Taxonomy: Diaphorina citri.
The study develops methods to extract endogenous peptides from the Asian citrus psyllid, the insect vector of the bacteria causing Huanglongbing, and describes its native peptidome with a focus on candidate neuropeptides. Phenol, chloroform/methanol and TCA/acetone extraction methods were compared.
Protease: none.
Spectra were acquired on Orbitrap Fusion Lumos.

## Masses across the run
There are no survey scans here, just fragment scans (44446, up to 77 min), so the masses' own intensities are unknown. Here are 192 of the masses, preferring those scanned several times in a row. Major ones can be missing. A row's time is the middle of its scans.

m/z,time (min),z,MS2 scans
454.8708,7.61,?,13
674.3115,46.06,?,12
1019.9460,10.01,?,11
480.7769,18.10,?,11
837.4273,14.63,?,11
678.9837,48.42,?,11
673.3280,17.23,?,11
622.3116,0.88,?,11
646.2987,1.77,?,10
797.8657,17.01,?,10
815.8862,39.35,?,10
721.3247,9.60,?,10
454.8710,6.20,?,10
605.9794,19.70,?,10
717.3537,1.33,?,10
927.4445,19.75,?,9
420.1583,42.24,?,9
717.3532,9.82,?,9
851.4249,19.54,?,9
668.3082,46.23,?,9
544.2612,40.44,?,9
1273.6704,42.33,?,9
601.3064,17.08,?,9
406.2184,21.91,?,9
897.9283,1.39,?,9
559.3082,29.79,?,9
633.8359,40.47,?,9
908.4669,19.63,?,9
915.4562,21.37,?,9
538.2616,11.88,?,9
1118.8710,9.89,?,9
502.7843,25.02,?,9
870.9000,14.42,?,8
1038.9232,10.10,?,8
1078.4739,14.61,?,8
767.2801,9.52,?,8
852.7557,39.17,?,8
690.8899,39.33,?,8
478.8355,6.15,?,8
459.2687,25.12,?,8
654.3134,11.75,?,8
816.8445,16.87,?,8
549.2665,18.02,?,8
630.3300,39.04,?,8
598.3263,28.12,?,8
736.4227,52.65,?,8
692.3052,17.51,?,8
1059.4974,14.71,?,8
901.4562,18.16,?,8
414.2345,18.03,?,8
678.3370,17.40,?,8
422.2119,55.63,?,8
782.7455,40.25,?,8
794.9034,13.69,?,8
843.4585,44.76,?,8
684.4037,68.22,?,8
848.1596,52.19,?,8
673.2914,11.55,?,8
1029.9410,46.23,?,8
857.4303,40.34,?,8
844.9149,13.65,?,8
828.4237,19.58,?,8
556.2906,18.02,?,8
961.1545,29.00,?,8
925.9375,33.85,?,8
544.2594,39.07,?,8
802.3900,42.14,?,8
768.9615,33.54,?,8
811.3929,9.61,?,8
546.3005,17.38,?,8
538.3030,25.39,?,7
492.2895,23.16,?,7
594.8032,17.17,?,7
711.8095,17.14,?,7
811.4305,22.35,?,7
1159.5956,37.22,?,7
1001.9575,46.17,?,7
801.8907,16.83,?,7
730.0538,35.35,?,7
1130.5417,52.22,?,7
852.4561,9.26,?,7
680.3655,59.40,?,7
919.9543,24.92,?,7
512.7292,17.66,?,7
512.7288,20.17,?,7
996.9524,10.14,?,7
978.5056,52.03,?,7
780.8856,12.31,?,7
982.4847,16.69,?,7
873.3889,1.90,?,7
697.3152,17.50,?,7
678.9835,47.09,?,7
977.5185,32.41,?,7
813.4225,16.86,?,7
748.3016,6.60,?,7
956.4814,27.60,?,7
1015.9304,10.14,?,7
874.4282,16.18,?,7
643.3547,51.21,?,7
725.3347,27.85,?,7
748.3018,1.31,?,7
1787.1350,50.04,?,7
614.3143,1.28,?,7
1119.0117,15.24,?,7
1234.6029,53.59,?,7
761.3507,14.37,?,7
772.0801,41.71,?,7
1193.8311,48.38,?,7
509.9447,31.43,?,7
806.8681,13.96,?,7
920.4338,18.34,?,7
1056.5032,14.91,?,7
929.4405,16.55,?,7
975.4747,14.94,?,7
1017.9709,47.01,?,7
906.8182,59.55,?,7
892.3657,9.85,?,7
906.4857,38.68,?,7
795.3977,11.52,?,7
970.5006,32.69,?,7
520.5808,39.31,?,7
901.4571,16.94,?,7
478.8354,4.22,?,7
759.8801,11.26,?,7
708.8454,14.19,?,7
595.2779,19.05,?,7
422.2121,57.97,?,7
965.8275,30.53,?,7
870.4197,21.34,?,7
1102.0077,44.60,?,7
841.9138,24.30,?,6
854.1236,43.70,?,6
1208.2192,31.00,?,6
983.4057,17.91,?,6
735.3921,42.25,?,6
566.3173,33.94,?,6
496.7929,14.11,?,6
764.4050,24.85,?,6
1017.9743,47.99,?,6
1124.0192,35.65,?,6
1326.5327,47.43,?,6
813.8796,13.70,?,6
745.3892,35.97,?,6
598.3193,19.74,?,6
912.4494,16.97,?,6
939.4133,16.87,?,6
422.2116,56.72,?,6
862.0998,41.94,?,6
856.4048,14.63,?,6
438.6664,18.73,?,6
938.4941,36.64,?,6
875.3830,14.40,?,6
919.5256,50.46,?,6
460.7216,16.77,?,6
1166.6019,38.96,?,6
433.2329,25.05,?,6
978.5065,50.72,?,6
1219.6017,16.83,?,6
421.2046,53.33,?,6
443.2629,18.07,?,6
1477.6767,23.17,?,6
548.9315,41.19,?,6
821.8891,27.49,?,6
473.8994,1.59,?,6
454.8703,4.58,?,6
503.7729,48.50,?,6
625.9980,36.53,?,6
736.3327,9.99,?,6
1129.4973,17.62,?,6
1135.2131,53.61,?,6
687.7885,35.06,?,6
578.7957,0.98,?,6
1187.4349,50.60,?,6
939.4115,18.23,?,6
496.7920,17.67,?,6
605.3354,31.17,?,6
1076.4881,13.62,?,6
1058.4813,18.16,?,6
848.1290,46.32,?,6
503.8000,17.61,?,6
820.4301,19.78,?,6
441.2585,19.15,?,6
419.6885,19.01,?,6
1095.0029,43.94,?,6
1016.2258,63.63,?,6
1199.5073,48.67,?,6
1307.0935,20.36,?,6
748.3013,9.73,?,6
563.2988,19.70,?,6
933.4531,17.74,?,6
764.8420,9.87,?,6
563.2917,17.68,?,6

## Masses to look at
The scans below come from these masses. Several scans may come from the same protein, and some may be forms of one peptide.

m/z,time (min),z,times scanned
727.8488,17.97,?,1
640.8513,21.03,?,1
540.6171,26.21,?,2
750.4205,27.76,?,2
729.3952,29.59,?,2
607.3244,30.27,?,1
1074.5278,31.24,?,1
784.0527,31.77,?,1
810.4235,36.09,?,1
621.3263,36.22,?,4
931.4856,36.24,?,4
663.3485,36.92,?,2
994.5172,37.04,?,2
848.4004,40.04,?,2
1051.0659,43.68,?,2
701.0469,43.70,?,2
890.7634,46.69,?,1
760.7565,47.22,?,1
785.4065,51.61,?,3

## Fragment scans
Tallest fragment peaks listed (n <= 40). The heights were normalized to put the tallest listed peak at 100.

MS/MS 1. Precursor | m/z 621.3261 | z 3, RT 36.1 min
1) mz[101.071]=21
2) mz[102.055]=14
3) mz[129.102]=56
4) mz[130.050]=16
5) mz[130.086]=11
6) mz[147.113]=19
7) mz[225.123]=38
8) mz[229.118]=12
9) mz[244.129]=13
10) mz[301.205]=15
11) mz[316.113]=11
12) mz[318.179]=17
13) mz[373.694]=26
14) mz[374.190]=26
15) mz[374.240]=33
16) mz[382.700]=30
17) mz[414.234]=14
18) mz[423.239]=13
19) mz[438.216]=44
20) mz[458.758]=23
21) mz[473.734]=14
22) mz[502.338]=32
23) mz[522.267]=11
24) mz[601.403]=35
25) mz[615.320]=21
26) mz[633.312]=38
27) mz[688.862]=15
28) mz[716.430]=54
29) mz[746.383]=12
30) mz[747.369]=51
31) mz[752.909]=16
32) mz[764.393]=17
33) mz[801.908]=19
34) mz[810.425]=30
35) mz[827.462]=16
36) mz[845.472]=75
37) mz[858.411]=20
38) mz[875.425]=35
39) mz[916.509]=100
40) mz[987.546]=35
Candidate peptides:
1) (ac)-SLDKFNQAAEDVKNLK - 0.99
Source protein: Acyl-CoA-binding protein homolog 1 isoform X1 (LOC108253865, A0A1S4EPH8)
Fragment matches: 101.071 imm(Q), 102.055 a1+, 129.102 y1-H2O+, 130.050 b1+, 130.086 y1-NH3+, 147.113 y1+, 225.123 b2-H2O+, 229.118 int(LD), 244.129 int(DK), 301.205 y5++, 316.113 int(AED), 374.190 b6++, 374.240 y3+, 414.234 y7-H2O++, 423.239 y7++, 438.216 b7++, 458.758 y8++, 473.734 b8++, 502.338 y4+, 601.403 y5+, 688.862 y12++, 716.430 y6+, 747.369 b6+, 752.909 y13++, 801.908 y14-NH3++, 810.425 y14++, 827.462 y7-H2O+, 845.472 y7+, 875.425 b7+, 916.509 y8+, 987.546 y9+

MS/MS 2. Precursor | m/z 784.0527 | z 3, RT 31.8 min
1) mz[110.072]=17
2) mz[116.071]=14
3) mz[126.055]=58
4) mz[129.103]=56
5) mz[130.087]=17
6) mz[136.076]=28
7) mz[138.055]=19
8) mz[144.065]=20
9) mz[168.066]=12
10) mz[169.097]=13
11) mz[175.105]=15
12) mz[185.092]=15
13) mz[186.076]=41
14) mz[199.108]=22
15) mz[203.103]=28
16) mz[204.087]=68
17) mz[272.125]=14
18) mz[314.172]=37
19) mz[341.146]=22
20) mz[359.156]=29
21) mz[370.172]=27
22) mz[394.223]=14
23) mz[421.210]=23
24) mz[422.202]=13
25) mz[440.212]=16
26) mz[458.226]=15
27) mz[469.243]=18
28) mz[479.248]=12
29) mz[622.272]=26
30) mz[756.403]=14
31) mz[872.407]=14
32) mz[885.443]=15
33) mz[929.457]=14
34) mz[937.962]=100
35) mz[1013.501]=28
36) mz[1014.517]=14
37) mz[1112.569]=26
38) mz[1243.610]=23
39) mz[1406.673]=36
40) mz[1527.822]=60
Candidate peptides:
1) TTSSVPGSQVYMVQETRTHEI - 0.90
Source protein: Paramyosin, long form (LOC103508718, A0A3Q0IRX6)
Fragment matches: 110.072 imm(H), 136.076 imm(Y), 175.105 a2+, 185.092 b2-H2O+, 203.103 b2+, 272.125 b3-H2O+, 359.156 b4-H2O+, 370.172 int(PGSQ), 458.226 b5-H2O+, 469.243 int(PGSQV), 756.403 y6+, 885.443 y7+, 937.962 y16++, 1013.501 y8+, 1112.569 y9+, 1243.610 y10+, 1406.673 y11+

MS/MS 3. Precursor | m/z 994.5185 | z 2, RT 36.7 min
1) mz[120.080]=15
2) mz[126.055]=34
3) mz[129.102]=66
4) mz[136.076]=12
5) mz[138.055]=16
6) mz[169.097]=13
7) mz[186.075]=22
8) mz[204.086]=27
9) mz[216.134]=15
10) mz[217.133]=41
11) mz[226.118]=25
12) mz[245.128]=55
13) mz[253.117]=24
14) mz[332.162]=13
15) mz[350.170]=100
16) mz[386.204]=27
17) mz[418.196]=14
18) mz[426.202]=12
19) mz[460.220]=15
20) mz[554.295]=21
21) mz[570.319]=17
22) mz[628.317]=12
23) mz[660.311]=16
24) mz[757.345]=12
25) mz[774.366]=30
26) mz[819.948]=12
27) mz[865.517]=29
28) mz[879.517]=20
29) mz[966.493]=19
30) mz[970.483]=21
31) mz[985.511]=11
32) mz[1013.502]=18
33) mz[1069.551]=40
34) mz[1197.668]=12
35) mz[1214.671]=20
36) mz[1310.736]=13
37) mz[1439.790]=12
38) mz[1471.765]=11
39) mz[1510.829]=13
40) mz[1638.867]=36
Candidate peptides:
1) SKSDIENPVVKIEAQPFS - 0.99
Source protein: Pyridoxal kinase (LOC103511564, A0A3Q0J2X6)
Fragment matches: 120.080 imm(F), 216.134 b2+, 217.133 int(PF-CO), 226.118 int(QP), 245.128 int(PF), 253.117 y2+, 332.162 y3-H2O+, 350.170 y3+, 418.196 b4+, 426.202 int(EAQP), 460.220 y4-H2O+, 660.311 b6+, 757.345 b7-NH3+, 774.366 b7+, 819.948 b15++, 970.483 b9+, 985.511 precursor-H2O++, 1069.551 b10+, 1197.668 b11+, 1214.671 y11+, 1310.736 b12+, 1439.790 b13+, 1510.829 b14+, 1638.867 b15+

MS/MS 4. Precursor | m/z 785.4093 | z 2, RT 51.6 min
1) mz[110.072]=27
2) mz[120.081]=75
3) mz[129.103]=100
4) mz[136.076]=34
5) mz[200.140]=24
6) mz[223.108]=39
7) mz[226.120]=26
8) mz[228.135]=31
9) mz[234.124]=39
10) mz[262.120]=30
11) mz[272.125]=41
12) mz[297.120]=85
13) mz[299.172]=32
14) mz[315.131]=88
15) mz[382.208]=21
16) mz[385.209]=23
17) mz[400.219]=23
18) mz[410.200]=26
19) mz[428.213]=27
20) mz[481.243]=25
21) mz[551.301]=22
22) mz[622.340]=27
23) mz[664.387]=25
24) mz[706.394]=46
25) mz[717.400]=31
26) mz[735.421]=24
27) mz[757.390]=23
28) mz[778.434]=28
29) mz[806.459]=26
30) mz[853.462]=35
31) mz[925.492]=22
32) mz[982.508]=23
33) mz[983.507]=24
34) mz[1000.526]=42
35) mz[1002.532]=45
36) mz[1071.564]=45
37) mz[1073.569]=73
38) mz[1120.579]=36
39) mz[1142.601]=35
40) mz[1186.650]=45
Candidate peptides:
1) EANLAAFFGKAINFG - 0.99
Source protein: dihydrolipoyl dehydrogenase (LOC103525038, A0A3Q0IP13)
Fragment matches: 120.081 imm(F), 200.140 int(KA), 223.108 y2+, 228.135 int(NL), 234.124 int(NF-CO), 262.120 int(NF), 297.120 b3-H2O+, 299.172 int(ANL), 315.131 b3+, 400.219 a4+, 410.200 b4-H2O+, 428.213 b4+, 481.243 b5-H2O+, 706.394 y7+, 853.462 y8+, 983.507 y9-NH3+, 1000.526 y9+, 1071.564 y10+, 1120.579 b11+, 1142.601 y11+

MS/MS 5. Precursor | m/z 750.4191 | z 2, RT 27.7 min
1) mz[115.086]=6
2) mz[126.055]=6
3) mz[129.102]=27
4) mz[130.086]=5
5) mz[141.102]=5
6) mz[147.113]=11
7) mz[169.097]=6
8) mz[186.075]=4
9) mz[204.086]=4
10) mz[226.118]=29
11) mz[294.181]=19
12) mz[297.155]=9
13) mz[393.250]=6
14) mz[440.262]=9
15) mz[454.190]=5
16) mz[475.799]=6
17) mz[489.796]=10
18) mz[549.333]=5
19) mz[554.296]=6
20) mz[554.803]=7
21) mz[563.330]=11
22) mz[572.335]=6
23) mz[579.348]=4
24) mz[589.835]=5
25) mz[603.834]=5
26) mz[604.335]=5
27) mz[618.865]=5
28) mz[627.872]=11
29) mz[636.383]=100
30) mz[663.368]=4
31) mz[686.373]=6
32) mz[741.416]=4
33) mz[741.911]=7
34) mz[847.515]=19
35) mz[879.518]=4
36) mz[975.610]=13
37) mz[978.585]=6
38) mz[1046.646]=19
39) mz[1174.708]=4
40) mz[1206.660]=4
Candidate peptides:
1) (ac)-ADPQAKGRLQVFK - 0.99
Source protein: Importin subunit alpha (LOC103511808, A0A1S3D5E1)
Fragment matches: 129.102 y1-H2O+, 130.086 y1-NH3+, 147.113 y1+, 226.118 int(PQ), 294.181 y2+, 297.155 int(PQA), 393.250 y3+, 454.190 b4+, 554.296 b10++, 579.348 y10-NH3++, 603.834 b11++, 604.335 b11++ M+1, 627.872 y11-NH3++, 636.383 y11++, 741.416 precursor-H2O++, 741.911 precursor-NH3++, 847.515 y7+, 975.610 y8+, 1046.646 y9+, 1174.708 y10+, 1206.660 b11+

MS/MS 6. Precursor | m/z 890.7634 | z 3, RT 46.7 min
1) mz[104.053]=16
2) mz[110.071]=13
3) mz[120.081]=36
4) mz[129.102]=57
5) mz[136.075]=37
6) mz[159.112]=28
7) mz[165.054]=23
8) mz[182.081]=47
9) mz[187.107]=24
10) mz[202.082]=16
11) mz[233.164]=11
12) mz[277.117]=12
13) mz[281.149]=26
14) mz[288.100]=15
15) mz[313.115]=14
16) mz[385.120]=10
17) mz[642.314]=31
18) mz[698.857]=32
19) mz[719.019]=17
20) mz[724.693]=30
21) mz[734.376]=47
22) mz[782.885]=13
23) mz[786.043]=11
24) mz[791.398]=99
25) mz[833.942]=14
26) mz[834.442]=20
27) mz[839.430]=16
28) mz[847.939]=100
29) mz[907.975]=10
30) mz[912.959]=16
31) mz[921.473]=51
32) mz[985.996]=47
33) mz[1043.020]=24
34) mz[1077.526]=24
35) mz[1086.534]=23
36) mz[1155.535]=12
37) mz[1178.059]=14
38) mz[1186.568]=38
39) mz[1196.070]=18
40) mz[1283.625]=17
Candidate peptides:
1) KLAPREQSEEDLANLFENSMSVY - 0.99
Source protein: Probable hydroxyacid-oxoacid transhydrogenase, mitochondrial (LOC103512568, A0A1S3D6P1)
Fragment matches: 104.053 imm(M), 120.081 imm(F), 136.075 imm(Y), 159.112 int(SV-CO), 182.081 y1+, 187.107 int(SV), 202.082 int(NS), 277.117 int(FE), 281.149 y2+, 642.314 b11++, 698.857 b12++, 734.376 b13++, 782.885 b14-NH3++, 791.398 b14++, 839.430 b15-NH3++, 847.939 b15++, 912.959 b16-NH3++, 921.473 b16++, 985.996 b17++, 1043.020 b18++, 1077.526 b19-H2O++, 1086.534 b19++, 1186.568 b21-H2O++, 1283.625 b11+

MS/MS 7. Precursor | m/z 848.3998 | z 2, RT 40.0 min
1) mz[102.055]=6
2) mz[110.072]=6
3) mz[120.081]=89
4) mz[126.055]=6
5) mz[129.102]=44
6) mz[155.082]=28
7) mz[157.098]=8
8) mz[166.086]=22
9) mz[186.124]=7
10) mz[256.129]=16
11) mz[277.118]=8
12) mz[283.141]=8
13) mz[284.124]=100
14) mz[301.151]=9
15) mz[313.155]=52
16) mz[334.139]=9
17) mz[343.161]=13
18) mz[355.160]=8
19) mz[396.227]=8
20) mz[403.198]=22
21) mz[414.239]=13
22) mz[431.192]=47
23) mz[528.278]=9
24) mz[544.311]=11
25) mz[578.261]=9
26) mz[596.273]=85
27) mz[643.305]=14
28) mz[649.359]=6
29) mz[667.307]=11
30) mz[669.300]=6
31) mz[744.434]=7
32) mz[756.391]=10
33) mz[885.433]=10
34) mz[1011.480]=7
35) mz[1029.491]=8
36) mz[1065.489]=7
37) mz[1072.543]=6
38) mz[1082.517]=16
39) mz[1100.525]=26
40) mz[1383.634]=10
Candidate peptides:
1) DGKINDLEGSAPGEFF - 0.99
Source protein: Uncharacterized protein LOC103512217 (LOC103512217, A0A1S3D626)
Fragment matches: 102.055 imm(E), 120.081 imm(F), 155.082 int(PG), 166.086 y1+, 186.124 int(GK), 256.129 int(SAP), 277.118 int(EF), 283.141 b3-H2O+, 284.124 b3-NH3+, 301.151 b3+, 313.155 y2+, 334.139 int(GEF), 343.161 int(IND), 355.160 int(APGE), 396.227 b4-H2O+, 414.239 b4+, 431.192 int(PGEF), 528.278 b5+, 578.261 y5-H2O+, 596.273 y5+, 643.305 b6+, 667.307 y6+, 756.391 b7+, 885.433 b8+, 1011.480 b10-H2O+, 1029.491 b10+, 1082.517 b11-H2O+, 1100.525 b11+, 1383.634 b14+

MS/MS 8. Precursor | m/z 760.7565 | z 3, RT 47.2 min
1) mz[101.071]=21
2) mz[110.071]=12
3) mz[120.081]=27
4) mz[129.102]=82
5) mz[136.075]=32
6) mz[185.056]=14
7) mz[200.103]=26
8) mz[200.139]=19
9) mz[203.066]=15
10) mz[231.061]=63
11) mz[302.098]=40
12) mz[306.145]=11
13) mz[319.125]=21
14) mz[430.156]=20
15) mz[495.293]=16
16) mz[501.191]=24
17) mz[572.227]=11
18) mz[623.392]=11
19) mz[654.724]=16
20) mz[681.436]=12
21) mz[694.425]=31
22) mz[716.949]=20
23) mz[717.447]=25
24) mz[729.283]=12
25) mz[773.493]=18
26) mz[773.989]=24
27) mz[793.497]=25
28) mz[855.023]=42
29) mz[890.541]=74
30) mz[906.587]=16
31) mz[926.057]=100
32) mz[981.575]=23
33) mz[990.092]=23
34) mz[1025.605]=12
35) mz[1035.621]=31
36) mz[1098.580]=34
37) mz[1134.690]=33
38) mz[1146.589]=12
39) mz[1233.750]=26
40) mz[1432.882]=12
Candidate peptides:
1) DDAQAAYIAKVVELVAKYGKK - 0.99
Source protein: Acyl-CoA-binding protein homolog 1 isoform X1 (LOC108253865, A0A1S4EPH8)
Fragment matches: 101.071 imm(Q), 129.102 y1-H2O+, 136.075 imm(Y), 200.103 int(AQ), 200.139 int(AK), 203.066 a2+, 231.061 b2+, 302.098 b3+, 306.145 int(AAY), 430.156 b4+, 495.293 y4+, 501.191 b5+, 572.227 b6+, 623.392 y5+, 681.436 y12++, 694.425 y6+, 716.949 y13++, 717.447 y13++ M+1, 773.493 y14++, 773.989 y14++ M+1, 793.497 y7+, 855.023 y15++, 890.541 y16++, 906.587 y8+, 926.057 y17++, 981.575 y18-NH3++, 990.092 y18++, 1025.605 y19++, 1035.621 y9+, 1134.690 y10+, 1146.589 b11+, 1233.750 y11+, 1432.882 y13+

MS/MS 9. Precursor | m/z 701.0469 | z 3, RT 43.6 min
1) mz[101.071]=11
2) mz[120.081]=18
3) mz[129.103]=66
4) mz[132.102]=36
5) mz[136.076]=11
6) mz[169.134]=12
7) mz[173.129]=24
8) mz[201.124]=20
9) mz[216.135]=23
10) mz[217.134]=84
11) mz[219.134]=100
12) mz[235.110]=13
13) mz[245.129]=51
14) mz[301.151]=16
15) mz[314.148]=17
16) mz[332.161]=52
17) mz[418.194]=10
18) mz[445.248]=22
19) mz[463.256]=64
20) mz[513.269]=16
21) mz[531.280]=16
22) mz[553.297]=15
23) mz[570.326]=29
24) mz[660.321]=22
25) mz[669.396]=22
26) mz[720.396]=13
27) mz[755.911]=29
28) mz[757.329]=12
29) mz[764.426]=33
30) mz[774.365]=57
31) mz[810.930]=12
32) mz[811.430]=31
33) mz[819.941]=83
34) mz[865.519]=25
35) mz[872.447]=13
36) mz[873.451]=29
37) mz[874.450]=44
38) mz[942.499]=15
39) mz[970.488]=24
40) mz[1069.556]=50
Relative to scan 3, the neutral mass is about 113.10 Da heavier. The peaks in common include that scan's b2+, b4+, b6+, b7+, b9+, b10+ and b15++. Shifted by that mass: scan 3's y3+ to 463.256 (y4+ here).
Candidate peptides:
1) SKSDIENPVVKIEAQPFSL - 0.99
Source protein: Pyridoxal kinase (LOC103511564, A0A3Q0J2X6)
Fragment matches: 101.071 imm(Q), 120.081 imm(F), 132.102 y1+, 201.124 y2-H2O+, 216.135 b2+, 217.134 int(PF-CO), 219.134 y2+, 235.110 int(FS), 245.129 int(PF), 314.148 int(PFS-H2O), 332.161 int(PFS), 418.194 b4+, 445.248 y4-H2O+, 463.256 y4+, 513.269 b5-H2O+, 531.280 b5+, 660.321 b6+, 720.396 b13++, 755.911 b14++, 774.365 b7+, 810.930 b15-H2O++, 811.430 b15-NH3++, 819.941 b15++, 970.488 b9+, 1069.556 b10+

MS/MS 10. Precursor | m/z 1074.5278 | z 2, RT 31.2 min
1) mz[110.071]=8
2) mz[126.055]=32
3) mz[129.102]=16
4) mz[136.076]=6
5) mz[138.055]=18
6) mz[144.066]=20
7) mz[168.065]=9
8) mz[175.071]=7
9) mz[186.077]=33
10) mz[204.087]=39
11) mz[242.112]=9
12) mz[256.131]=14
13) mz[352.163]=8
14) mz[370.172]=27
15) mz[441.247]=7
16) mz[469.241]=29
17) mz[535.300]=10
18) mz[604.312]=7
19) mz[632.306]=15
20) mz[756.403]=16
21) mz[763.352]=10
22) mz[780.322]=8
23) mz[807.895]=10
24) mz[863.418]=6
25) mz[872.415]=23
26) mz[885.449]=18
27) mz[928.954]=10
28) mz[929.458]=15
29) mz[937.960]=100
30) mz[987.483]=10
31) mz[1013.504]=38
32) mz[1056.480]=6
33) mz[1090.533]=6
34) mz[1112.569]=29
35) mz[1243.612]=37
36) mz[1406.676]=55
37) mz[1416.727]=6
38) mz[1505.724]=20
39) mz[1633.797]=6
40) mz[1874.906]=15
Against scan 2, this peptide measures about 202.10 Da lighter. Recurring here: scan 2's y6+, y7+, y8+, y9+, y10+, y11+ and y16++.
Candidate peptides:
1) SSVPGSQVYMVQETRTHEI - 0.99
Source protein: Paramyosin, long form (LOC103508718, A0A3Q0IRX6)
Fragment matches: 110.071 imm(H), 136.076 imm(Y), 175.071 b2+, 242.112 int(PGS), 256.131 b3-H2O+, 370.172 int(PGSQ), 469.241 int(PGSQV), 632.306 int(PGSQVY), 756.403 y6+, 885.449 y7+, 928.954 y16-H2O++, 929.458 y16-H2O++ M+1, 937.960 y16++, 987.483 y17++, 1013.504 y8+, 1112.569 y9+, 1243.612 y10+, 1406.676 y11+, 1505.724 y12+, 1633.797 y13+, 1874.906 y16+

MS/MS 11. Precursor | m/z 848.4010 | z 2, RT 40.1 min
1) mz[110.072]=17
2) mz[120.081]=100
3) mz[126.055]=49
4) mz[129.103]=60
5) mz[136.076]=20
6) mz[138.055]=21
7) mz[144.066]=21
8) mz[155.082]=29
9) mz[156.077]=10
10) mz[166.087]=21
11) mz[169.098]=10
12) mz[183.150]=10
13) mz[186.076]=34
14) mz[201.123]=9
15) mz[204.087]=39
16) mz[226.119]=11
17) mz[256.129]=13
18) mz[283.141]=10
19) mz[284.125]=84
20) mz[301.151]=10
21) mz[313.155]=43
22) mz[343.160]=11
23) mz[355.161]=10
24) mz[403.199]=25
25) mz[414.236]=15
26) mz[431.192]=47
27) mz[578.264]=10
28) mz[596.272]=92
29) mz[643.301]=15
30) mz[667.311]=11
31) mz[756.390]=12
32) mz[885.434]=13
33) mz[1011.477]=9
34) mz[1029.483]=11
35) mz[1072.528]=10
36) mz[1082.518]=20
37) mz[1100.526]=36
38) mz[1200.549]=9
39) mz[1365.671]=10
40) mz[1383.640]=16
The same precursor as scan 7 and at about the same time. Shared peaks include that scan's b8+, b10+, b11+, b14+, y1+, y2+, y5+ and y6+.
Candidate peptides:
1) DGKINDLEGSAPGEFF - 0.99
Source protein: Uncharacterized protein LOC103512217 (LOC103512217, A0A1S3D626)
Fragment matches: 120.081 imm(F), 155.082 int(PG), 166.087 y1+, 169.098 int(AP), 226.119 int(APG), 256.129 int(SAP), 283.141 b3-H2O+, 284.125 b3-NH3+, 301.151 b3+, 313.155 y2+, 343.160 int(IND), 355.161 int(APGE), 414.236 b4+, 431.192 int(PGEF), 578.264 y5-H2O+, 596.272 y5+, 643.301 b6+, 667.311 y6+, 756.390 b7+, 885.434 b8+, 1011.477 b10-H2O+, 1029.483 b10+, 1072.528 a11+, 1082.518 b11-H2O+, 1100.526 b11+, 1383.640 b14+

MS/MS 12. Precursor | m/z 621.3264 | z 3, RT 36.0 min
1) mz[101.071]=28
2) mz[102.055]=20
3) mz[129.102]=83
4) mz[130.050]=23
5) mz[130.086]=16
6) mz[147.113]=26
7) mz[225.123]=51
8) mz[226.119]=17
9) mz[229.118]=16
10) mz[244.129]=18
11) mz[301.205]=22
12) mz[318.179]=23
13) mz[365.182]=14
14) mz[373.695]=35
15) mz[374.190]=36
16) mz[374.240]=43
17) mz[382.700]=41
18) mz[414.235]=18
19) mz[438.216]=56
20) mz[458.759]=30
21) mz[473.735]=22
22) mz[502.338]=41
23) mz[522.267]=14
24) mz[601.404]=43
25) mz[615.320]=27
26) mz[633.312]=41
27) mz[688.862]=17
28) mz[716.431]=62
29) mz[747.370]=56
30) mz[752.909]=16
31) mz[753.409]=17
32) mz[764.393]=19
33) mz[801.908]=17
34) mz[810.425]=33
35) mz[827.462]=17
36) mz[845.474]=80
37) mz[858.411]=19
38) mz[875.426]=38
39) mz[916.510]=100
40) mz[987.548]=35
Same precursor as scan 1 and at about the same time. Shared peaks include that scan's y6+, y7+, y8+, y8++, y9+, y12++, y13++ and y14++.
Candidate peptides:
1) (ac)-SLDKFNQAAEDVKNLK - 0.99
Source protein: Acyl-CoA-binding protein homolog 1 isoform X1 (LOC108253865, A0A1S4EPH8)
Fragment matches: 101.071 imm(Q), 102.055 a1+, 129.102 y1-H2O+, 130.050 b1+, 130.086 y1-NH3+, 147.113 y1+, 225.123 b2-H2O+, 229.118 int(LD), 244.129 int(DK), 301.205 y5++, 365.182 b6-H2O++, 374.190 b6++, 374.240 y3+, 414.235 y7-H2O++, 438.216 b7++, 458.759 y8++, 473.735 b8++, 502.338 y4+, 601.404 y5+, 688.862 y12++, 716.431 y6+, 747.370 b6+, 752.909 y13++, 753.409 y13++ M+1, 801.908 y14-NH3++, 810.425 y14++, 827.462 y7-H2O+, 845.474 y7+, 875.426 b7+, 916.510 y8+, 987.548 y9+

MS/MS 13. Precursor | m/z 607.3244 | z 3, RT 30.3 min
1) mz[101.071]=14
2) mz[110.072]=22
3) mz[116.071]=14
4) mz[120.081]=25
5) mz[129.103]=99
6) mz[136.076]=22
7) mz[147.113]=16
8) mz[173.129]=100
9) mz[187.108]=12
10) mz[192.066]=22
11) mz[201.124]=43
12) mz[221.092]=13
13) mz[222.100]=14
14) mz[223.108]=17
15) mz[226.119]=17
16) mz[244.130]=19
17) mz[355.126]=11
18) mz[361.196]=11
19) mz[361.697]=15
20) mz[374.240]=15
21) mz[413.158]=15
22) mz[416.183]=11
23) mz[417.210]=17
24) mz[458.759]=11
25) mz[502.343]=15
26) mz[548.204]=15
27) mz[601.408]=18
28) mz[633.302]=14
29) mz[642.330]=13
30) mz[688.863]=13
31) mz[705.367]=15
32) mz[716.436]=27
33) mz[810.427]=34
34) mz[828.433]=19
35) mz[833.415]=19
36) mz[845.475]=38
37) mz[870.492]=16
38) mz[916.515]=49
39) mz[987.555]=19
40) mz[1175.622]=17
Against scan 1, the neutral mass is about 42.01 Da lighter. Shared peaks include that scan's y5+, y6+, y7+, y8+, y8++, y9+, y12++ and y14++. Shifted by that mass, divided by the ion's charge: that scan's b6+ to 705.367, b7+ to 833.415, b7++ to 417.210.
Candidate peptides:
1) SLDKFNQAAEDVKNLK - 0.99
Source protein: Acyl-CoA-binding protein homolog 1 isoform X1 (LOC108253865, A0A1S4EPH8)
Fragment matches: 101.071 imm(Q), 120.081 imm(F), 129.103 y1-H2O+, 147.113 y1+, 173.129 a2+, 201.124 b2+, 244.130 int(DK), 374.240 y3+, 417.210 b7++, 458.759 y8++, 502.343 y4+, 601.408 y5+, 688.863 y12++, 705.367 b6+, 716.436 y6+, 810.427 y14++, 833.415 b7+, 845.475 y7+, 916.515 y8+, 987.555 y9+

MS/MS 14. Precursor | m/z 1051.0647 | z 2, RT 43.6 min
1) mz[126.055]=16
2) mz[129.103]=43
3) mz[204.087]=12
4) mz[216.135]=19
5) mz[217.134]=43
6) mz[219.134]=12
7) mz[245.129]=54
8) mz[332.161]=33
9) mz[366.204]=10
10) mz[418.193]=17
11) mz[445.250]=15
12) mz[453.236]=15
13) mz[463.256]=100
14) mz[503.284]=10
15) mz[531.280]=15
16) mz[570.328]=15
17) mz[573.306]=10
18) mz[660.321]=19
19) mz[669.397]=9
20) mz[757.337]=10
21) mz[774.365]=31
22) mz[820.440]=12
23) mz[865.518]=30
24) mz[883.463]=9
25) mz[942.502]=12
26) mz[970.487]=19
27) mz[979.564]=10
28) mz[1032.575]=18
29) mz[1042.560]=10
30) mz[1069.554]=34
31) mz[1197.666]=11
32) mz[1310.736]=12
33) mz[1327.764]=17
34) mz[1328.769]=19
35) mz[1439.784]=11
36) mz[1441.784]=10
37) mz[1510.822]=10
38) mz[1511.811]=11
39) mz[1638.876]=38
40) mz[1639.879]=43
The same neutral mass as scan 9, in a different charge state and at about the same time. Recurring here: that scan's b4+, b5+, b6+, b7+, b9+, b10+, y2+ and y4+.
Candidate peptides:
1) SKSDIENPVVKIEAQPFSL - 0.99
Source protein: Pyridoxal kinase (LOC103511564, A0A3Q0J2X6)
Fragment matches: 216.135 b2+, 217.134 int(PF-CO), 219.134 y2+, 245.129 int(PF), 332.161 int(PFS), 366.204 y3+, 418.193 b4+, 445.250 y4-H2O+, 463.256 y4+, 503.284 a5+, 531.280 b5+, 573.306 y5-H2O+, 660.321 b6+, 757.337 b7-NH3+, 774.365 b7+, 970.487 b9+, 1032.575 y9+, 1042.560 precursor-NH3++, 1069.554 b10+, 1310.736 b12+, 1327.764 y12+, 1328.769 y12+ M+1, 1439.784 b13+, 1510.822 b14+, 1638.876 b15+, 1639.879 b15+ M+1

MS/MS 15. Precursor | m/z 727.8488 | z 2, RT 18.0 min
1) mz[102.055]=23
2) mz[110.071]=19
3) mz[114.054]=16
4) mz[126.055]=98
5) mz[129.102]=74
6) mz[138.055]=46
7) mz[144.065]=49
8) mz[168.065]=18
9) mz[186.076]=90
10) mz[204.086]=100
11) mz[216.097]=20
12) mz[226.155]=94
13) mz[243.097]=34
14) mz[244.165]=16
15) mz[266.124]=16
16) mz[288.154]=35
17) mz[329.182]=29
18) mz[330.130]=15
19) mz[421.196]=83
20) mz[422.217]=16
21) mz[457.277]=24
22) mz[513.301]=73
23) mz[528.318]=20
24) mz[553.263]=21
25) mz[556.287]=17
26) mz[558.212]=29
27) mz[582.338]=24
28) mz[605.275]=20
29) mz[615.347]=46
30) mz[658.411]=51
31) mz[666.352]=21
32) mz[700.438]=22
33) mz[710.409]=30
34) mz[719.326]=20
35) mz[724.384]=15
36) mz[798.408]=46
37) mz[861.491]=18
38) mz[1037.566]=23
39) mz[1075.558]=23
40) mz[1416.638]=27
Candidate peptides:
1) (ac)-AESNNVSEHKALN - 0.99
Source protein: Facilitated trehalose transporter Tret1-like (LOC103509582, A0A1S3D1U6)
Fragment matches: 102.055 imm(E), 110.071 imm(H), 114.054 b1+, 243.097 b2+, 330.130 b3+, 558.212 b5+, 582.338 y5+, 605.275 b11++, 719.326 precursor-NH3++, 798.408 y7+

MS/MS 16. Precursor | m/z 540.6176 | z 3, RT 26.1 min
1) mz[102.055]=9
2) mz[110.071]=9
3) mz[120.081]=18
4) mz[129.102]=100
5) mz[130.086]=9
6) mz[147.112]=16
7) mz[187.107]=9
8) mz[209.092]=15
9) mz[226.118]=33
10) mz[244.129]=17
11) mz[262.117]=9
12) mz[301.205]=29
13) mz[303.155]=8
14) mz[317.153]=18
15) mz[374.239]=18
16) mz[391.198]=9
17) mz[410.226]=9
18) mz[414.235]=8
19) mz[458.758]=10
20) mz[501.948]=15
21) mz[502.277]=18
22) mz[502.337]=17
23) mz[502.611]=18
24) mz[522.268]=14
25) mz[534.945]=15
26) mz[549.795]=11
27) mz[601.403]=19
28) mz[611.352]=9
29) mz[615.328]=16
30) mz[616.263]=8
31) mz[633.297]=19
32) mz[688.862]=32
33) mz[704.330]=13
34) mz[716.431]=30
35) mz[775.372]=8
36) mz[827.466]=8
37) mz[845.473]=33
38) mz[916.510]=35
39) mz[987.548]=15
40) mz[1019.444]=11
Compared with scan 13, the neutral mass is about 200.12 Da lighter. The peaks in common include that scan's y4+, y5+, y6+, y7+, y8+, y8++, y9+ and y12++. Moved by the same mass, divided by the ion's charge: scan 13's b7+ to 633.297 (b5+ here), b7++ to 317.153 (b5++ here).
Candidate peptides:
1) DKFNQAAEDVKNLK - 0.99
Source protein: Acyl-CoA-binding protein homolog 1 isoform X1 (LOC108253865, A0A1S4EPH8)
Fragment matches: 102.055 imm(E), 120.081 imm(F), 129.102 y1-H2O+, 130.086 y1-NH3+, 147.112 y1+, 226.118 b2-H2O+, 244.129 b2+, 262.117 int(FN), 301.205 y5++, 317.153 b5++, 374.239 y3+, 391.198 b3+, 414.235 y7-H2O++, 458.758 y8++, 502.277 y13+++, 502.337 y4+, 502.611 y13+++ M+1, 534.945 precursor-NH3+++, 549.795 y10-NH3++, 601.403 y5+, 615.328 y11++, 633.297 b5+, 688.862 y12++, 704.330 b6+, 716.431 y6+, 775.372 b7+, 827.466 y7-H2O+, 845.473 y7+, 916.510 y8+, 987.548 y9+, 1019.444 b9+

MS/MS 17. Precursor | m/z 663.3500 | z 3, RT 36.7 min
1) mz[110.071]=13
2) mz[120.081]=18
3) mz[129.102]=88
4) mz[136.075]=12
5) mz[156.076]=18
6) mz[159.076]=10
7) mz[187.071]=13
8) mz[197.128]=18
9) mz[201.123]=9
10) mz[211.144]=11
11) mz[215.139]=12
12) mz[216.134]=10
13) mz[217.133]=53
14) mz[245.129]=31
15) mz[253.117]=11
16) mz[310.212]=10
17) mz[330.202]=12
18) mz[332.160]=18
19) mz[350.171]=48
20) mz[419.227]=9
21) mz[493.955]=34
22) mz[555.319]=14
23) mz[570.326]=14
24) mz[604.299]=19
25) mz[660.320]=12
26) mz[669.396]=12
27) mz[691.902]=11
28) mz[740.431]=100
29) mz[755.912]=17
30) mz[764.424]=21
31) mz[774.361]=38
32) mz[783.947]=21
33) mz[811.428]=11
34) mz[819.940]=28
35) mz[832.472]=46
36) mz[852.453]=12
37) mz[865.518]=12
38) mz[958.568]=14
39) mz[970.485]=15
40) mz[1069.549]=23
Same neutral mass as scan 3, at another charge and at about the same time. Shared peaks include that scan's b2+, b6+, b7+, b9+, b10+, b15++, y2+ and y3+.
Candidate peptides:
1) SKSDIENPVVKIEAQPFS - 0.90
Source protein: Pyridoxal kinase (LOC103511564, A0A3Q0J2X6)
Fragment matches: 120.081 imm(F), 216.134 b2+, 253.117 y2+, 332.160 y3-H2O+, 350.171 y3+, 660.320 b6+, 755.912 b14++, 774.361 b7+, 811.428 b15-NH3++, 819.940 b15++, 970.485 b9+, 1069.549 b10+

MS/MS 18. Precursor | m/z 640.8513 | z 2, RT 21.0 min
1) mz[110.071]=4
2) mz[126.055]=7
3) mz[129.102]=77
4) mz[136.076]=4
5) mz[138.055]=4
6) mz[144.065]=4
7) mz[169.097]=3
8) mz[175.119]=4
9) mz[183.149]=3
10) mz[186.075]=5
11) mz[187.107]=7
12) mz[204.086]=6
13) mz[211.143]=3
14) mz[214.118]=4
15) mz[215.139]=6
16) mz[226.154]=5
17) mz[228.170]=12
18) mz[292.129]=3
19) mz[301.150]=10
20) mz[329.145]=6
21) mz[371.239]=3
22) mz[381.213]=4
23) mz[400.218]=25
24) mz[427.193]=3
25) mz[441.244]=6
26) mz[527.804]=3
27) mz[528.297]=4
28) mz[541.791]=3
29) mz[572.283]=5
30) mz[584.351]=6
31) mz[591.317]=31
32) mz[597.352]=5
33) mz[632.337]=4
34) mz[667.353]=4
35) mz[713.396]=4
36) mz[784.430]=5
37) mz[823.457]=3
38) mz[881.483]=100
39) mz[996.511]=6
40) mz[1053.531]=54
Candidate peptides:
1) VKGDPAENVRPV - 0.99
Source protein: Dormancy-associated protein 2-like isoform X1 (LOC103515838, A0A1S3DC73)
Fragment matches: 169.097 int(PA), 211.143 b2-NH3+, 214.118 int(NV), 215.139 y2+, 228.170 b2+, 301.150 int(KGD), 371.239 y3+, 400.218 b4+, 441.244 y8++, 584.351 y5+, 591.317 y11++, 632.337 precursor-NH3++, 667.353 int(PAENVR), 713.396 y6+, 784.430 y7+, 881.483 y8+, 996.511 y9+, 1053.531 y10+

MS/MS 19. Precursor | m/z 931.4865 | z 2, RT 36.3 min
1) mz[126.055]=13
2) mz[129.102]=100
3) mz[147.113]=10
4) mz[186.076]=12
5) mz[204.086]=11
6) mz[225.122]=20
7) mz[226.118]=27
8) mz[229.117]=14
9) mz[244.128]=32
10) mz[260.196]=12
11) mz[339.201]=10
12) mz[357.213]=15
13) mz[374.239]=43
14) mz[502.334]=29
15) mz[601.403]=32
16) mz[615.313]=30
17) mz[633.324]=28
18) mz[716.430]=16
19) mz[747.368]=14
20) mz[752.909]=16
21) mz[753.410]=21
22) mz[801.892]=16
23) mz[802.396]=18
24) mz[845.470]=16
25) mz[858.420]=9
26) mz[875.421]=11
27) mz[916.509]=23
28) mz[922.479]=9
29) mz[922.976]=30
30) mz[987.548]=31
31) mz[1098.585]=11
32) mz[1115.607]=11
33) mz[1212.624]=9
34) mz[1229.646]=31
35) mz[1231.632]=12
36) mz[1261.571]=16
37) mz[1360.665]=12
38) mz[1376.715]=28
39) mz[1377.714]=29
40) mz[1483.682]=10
Same neutral mass as scan 12, at another charge and at about the same time. Shared peaks include scan 12's y3+, y4+, y5+, y6+, y7+, y8+, y9+ and y13++.
Candidate peptides:
1) (ac)-SLDKFNQAAEDVKNLK - 0.99
Source protein: Acyl-CoA-binding protein homolog 1 isoform X1 (LOC108253865, A0A1S4EPH8)
Fragment matches: 129.102 y1-H2O+, 147.113 y1+, 225.122 b2-H2O+, 229.117 int(LD), 244.128 int(DK), 260.196 y2+, 357.213 y3-NH3+, 374.239 y3+, 502.334 y4+, 601.403 y5+, 615.313 b5-H2O+, 633.324 b5+, 716.430 y6+, 747.368 b6+, 752.909 y13++, 753.410 y13++ M+1, 801.892 b14++, 802.396 b14++ M+1, 845.470 y7+, 875.421 b7+, 916.509 y8+, 922.479 precursor-H2O++, 922.976 precursor-NH3++, 987.548 y9+, 1098.585 y10-NH3+, 1115.607 y10+, 1212.624 y11-NH3+, 1229.646 y11+, 1261.571 b11+, 1376.715 y12+, 1377.714 y12+ M+1

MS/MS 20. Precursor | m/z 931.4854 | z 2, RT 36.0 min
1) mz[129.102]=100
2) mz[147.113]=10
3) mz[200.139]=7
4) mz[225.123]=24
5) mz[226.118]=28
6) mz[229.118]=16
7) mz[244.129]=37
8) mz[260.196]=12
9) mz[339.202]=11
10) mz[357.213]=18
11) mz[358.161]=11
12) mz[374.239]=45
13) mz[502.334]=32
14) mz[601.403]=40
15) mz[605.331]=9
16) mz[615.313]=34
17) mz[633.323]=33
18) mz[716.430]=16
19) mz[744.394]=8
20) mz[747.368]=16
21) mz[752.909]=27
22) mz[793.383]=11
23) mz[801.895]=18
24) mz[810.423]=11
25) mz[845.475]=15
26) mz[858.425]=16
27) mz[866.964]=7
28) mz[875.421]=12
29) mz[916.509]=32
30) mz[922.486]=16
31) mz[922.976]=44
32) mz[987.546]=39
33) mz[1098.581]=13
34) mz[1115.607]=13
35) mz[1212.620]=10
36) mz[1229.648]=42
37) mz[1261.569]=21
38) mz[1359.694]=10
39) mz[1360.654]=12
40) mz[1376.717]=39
The same neutral mass as scan 1, in a different charge state and at about the same time. Shared peaks include scan 1's y4+, y5+, y6+, y7+, y8+, y9+, y13++ and y14++.
Candidate peptides:
1) (ac)-SLDKFNQAAEDVKNLK - 0.99
Source protein: Acyl-CoA-binding protein homolog 1 isoform X1 (LOC108253865, A0A1S4EPH8)
Fragment matches: 129.102 y1-H2O+, 147.113 y1+, 225.123 b2-H2O+, 229.118 int(LD), 244.129 int(DK), 260.196 y2+, 357.213 y3-NH3+, 358.161 b3+, 374.239 y3+, 502.334 y4+, 601.403 y5+, 605.331 a5+, 615.313 b5-H2O+, 633.323 b5+, 716.430 y6+, 744.394 y13-NH3++, 747.368 b6+, 752.909 y13++, 793.383 b14-NH3++, 801.895 b14++, 810.423 y14++, 845.475 y7+, 858.425 b15++, 866.964 y15++, 875.421 b7+, 916.509 y8+, 922.486 precursor-H2O++, 922.976 precursor-NH3++, 987.546 y9+, 1098.581 y10-NH3+, 1115.607 y10+, 1212.620 y11-NH3+, 1229.648 y11+, 1261.569 b11+, 1359.694 y12-NH3+, 1376.717 y12+

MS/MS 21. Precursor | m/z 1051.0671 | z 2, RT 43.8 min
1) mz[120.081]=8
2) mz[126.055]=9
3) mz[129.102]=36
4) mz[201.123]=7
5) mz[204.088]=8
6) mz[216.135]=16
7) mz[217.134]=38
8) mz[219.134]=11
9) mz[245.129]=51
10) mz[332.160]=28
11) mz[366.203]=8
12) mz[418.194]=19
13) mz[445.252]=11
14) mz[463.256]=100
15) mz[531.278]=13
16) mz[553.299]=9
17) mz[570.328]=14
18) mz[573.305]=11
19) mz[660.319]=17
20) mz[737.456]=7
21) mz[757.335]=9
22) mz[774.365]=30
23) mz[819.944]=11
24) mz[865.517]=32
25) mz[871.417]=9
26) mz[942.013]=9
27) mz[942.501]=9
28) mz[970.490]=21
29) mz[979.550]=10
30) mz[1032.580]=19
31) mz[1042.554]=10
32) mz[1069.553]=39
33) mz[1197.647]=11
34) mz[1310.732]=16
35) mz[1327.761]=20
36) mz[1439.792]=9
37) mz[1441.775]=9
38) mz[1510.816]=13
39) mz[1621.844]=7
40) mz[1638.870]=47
Same neutral mass as scan 9, in a different charge state and at about the same time. The peaks in common include that scan's b5+, b6+, b7+, b9+, b10+, b15++, y2+ and y4+.
Candidate peptides:
1) SKSDIENPVVKIEAQPFSL - 0.99
Source protein: Pyridoxal kinase (LOC103511564, A0A3Q0J2X6)
Fragment matches: 120.081 imm(F), 201.123 y2-H2O+, 216.135 b2+, 217.134 int(PF-CO), 219.134 y2+, 245.129 int(PF), 332.160 int(PFS), 366.203 y3+, 418.194 b4+, 463.256 y4+, 531.278 b5+, 573.305 y5-H2O+, 660.319 b6+, 757.335 b7-NH3+, 774.365 b7+, 819.944 b15++, 871.417 b8+, 970.490 b9+, 1032.580 y9+, 1042.554 precursor-NH3++, 1069.553 b10+, 1197.647 b11+, 1310.732 b12+, 1327.761 y12+, 1510.816 b14+, 1621.844 b15-NH3+, 1638.870 b15+

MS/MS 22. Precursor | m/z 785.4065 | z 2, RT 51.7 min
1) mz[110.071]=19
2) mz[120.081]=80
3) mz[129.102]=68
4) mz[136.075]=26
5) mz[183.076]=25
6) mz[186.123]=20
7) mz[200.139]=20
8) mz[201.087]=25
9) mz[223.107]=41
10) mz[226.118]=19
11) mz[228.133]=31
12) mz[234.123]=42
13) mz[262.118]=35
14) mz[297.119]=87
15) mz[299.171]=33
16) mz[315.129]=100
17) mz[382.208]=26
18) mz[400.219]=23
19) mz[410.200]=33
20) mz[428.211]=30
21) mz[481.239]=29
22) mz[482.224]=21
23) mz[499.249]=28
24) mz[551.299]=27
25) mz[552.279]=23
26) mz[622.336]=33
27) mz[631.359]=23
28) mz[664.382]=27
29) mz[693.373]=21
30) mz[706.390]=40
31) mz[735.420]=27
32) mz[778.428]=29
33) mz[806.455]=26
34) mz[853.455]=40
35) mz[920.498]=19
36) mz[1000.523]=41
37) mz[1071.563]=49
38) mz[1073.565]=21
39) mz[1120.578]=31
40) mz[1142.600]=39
The same precursor as scan 4 and at about the same time. Recurring here: that scan's b4+, b11+, y2+, y7+, y8+, y9+, y10+ and y11+.
Candidate peptides:
1) EANLAAFFGKAINFG - 0.99
Source protein: dihydrolipoyl dehydrogenase (LOC103525038, A0A3Q0IP13)
Fragment matches: 120.081 imm(F), 183.076 b2-H2O+, 186.123 int(GK), 200.139 int(KA), 201.087 b2+, 223.107 y2+, 228.133 int(NL), 234.123 int(NF-CO), 262.118 int(NF), 297.119 b3-H2O+, 299.171 int(ANL), 315.129 b3+, 400.219 a4+, 410.200 b4-H2O+, 428.211 b4+, 481.239 b5-H2O+, 482.224 b5-NH3+, 499.249 b5+, 552.279 b6-H2O+, 706.390 y7+, 853.455 y8+, 1000.523 y9+, 1071.563 y10+, 1120.578 b11+, 1142.600 y11+

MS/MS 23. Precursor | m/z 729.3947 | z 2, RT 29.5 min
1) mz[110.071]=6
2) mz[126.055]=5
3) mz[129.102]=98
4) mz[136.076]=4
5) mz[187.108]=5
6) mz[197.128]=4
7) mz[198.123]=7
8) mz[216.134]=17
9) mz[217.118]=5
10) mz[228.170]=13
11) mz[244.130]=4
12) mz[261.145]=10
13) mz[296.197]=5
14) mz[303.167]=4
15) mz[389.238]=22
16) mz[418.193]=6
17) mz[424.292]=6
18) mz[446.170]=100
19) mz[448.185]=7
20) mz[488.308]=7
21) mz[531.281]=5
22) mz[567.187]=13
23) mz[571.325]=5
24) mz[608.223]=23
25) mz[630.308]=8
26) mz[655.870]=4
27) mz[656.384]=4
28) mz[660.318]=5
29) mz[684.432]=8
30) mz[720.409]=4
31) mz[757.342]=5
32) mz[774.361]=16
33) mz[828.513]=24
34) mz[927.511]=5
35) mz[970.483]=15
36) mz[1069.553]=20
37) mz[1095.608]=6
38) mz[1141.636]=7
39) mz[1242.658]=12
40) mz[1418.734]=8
Against scan 3, the neutral mass is about 530.25 Da lighter. The peaks in common include scan 3's b2+, b4+, b6+, b7+, b9+ and b10+. Moved by the same mass: scan 3's y11+ to 684.432 (y6+ here).
Candidate peptides:
1) SKSDIENPVVKIE - 0.99
Source protein: Pyridoxal kinase (LOC103511564, A0A3Q0J2X6)
Fragment matches: 198.123 b2-H2O+, 216.134 b2+, 261.145 y2+, 296.197 int(PVV), 303.167 b3+, 389.238 y3+, 418.193 b4+, 424.292 int(PVVK), 488.308 y4+, 531.281 b5+, 655.870 b12++, 660.318 b6+, 684.432 y6+, 757.342 b7-NH3+, 774.361 b7+, 927.511 y8+, 970.483 b9+, 1069.553 b10+, 1242.658 y11+

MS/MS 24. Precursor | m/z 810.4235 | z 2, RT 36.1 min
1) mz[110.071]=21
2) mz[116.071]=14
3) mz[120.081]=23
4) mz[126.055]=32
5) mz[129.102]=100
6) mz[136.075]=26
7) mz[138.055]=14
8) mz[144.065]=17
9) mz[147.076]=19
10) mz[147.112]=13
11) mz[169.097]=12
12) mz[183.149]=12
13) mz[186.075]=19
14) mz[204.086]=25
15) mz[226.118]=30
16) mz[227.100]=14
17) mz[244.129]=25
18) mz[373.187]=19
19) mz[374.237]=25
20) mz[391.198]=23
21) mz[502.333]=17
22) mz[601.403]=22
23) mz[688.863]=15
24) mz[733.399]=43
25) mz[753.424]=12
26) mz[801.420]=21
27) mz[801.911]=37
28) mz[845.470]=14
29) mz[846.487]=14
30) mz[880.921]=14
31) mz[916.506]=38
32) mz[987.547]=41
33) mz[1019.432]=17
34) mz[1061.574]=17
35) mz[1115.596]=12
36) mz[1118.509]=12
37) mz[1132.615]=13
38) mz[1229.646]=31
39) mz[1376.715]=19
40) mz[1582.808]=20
The same neutral mass as scan 16, in a different charge state, but 10 min later. The peaks in common include scan 16's y1+, y3+, y4+, y5+, y7+, y8+, y9+ and y12++.
Candidate peptides:
1) DKFNQAAEDVKNLK - 0.99
Source protein: Acyl-CoA-binding protein homolog 1 isoform X1 (LOC108253865, A0A1S4EPH8)
Fragment matches: 120.081 imm(F), 129.102 y1-H2O+, 147.112 y1+, 226.118 b2-H2O+, 227.100 b2-NH3+, 244.129 b2+, 373.187 b3-H2O+, 374.237 y3+, 391.198 b3+, 502.333 y4+, 601.403 y5+, 688.863 y12++, 801.420 precursor-H2O++, 801.911 precursor-NH3++, 845.470 y7+, 916.506 y8+, 987.547 y9+, 1019.432 b9+, 1115.596 y10+, 1118.509 b10+, 1229.646 y11+, 1376.715 y12+

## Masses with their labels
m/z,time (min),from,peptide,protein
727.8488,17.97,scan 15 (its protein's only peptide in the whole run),(ac)-AESNNVSEHKALN,Facilitated trehalose transporter Tret1-like (A0A1S3D1U6) (rests on one peptide)
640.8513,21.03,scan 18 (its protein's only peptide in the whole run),VKGDPAENVRPV,Dormancy-associated protein 2-like isoform X1 (A0A1S3DC73) (rests on one peptide)
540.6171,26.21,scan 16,DKFNQAAEDVKNLK,Acyl-CoA-binding protein homolog 1 isoform X1 (A0A1S4EPH8)
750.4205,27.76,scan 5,(ac)-ADPQAKGRLQVFK,Importin subunit alpha (A0A1S3D5E1)
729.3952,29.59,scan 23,SKSDIENPVVKIE,Pyridoxal kinase (A0A3Q0J2X6)
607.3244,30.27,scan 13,SLDKFNQAAEDVKNLK,Acyl-CoA-binding protein homolog 1 isoform X1 (A0A1S4EPH8)
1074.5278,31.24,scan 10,SSVPGSQVYMVQETRTHEI,"Paramyosin, long form (A0A3Q0IRX6)"
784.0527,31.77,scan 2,TTSSVPGSQVYMVQETRTHEI,"Paramyosin, long form (A0A3Q0IRX6)"
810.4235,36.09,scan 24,DKFNQAAEDVKNLK,Acyl-CoA-binding protein homolog 1 isoform X1 (A0A1S4EPH8)
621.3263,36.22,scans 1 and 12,(ac)-SLDKFNQAAEDVKNLK,Acyl-CoA-binding protein homolog 1 isoform X1 (A0A1S4EPH8)
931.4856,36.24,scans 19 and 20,(ac)-SLDKFNQAAEDVKNLK,Acyl-CoA-binding protein homolog 1 isoform X1 (A0A1S4EPH8)
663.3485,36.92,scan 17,SKSDIENPVVKIEAQPFS,Pyridoxal kinase (A0A3Q0J2X6)
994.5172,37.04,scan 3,SKSDIENPVVKIEAQPFS,Pyridoxal kinase (A0A3Q0J2X6)
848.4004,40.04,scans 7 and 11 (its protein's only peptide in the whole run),DGKINDLEGSAPGEFF,Uncharacterized protein LOC103512217 (A0A1S3D626) (rests on one peptide)
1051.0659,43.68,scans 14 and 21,SKSDIENPVVKIEAQPFSL,Pyridoxal kinase (A0A3Q0J2X6)
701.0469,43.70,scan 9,SKSDIENPVVKIEAQPFSL,Pyridoxal kinase (A0A3Q0J2X6)
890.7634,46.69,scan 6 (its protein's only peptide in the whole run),KLAPREQSEEDLANLFENSMSVY,"Probable hydroxyacid-oxoacid transhydrogenase, mitochondrial (A0A1S3D6P1) (rests on one peptide)"
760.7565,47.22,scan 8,DDAQAAYIAKVVELVAKYGKK,Acyl-CoA-binding protein homolog 1 isoform X1 (A0A1S4EPH8)
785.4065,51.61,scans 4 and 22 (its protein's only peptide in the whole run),EANLAAFFGKAINFG,dihydrolipoyl dehydrogenase (A0A3Q0IP13) (rests on one peptide)

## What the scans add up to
- Scans 1, 8, 12, 13, 16, 19, 20 and 24: 3 peptides of Acyl-CoA-binding protein homolog 1 isoform X1 (LOC108253865, A0A1S4EPH8). These scans cover residues 2-17 and 68-88 of its 88 residues.
- Scans 2 and 10: 2 peptides of Paramyosin, long form (LOC103508718, A0A3Q0IRX6). These scans cover residues 1329-1349 of its 1349 residues.
- Scans 3, 9, 14, 17, 21 and 23: 3 peptides of Pyridoxal kinase (LOC103511564, A0A3Q0J2X6). These scans cover residues 338-356 of its 356 residues.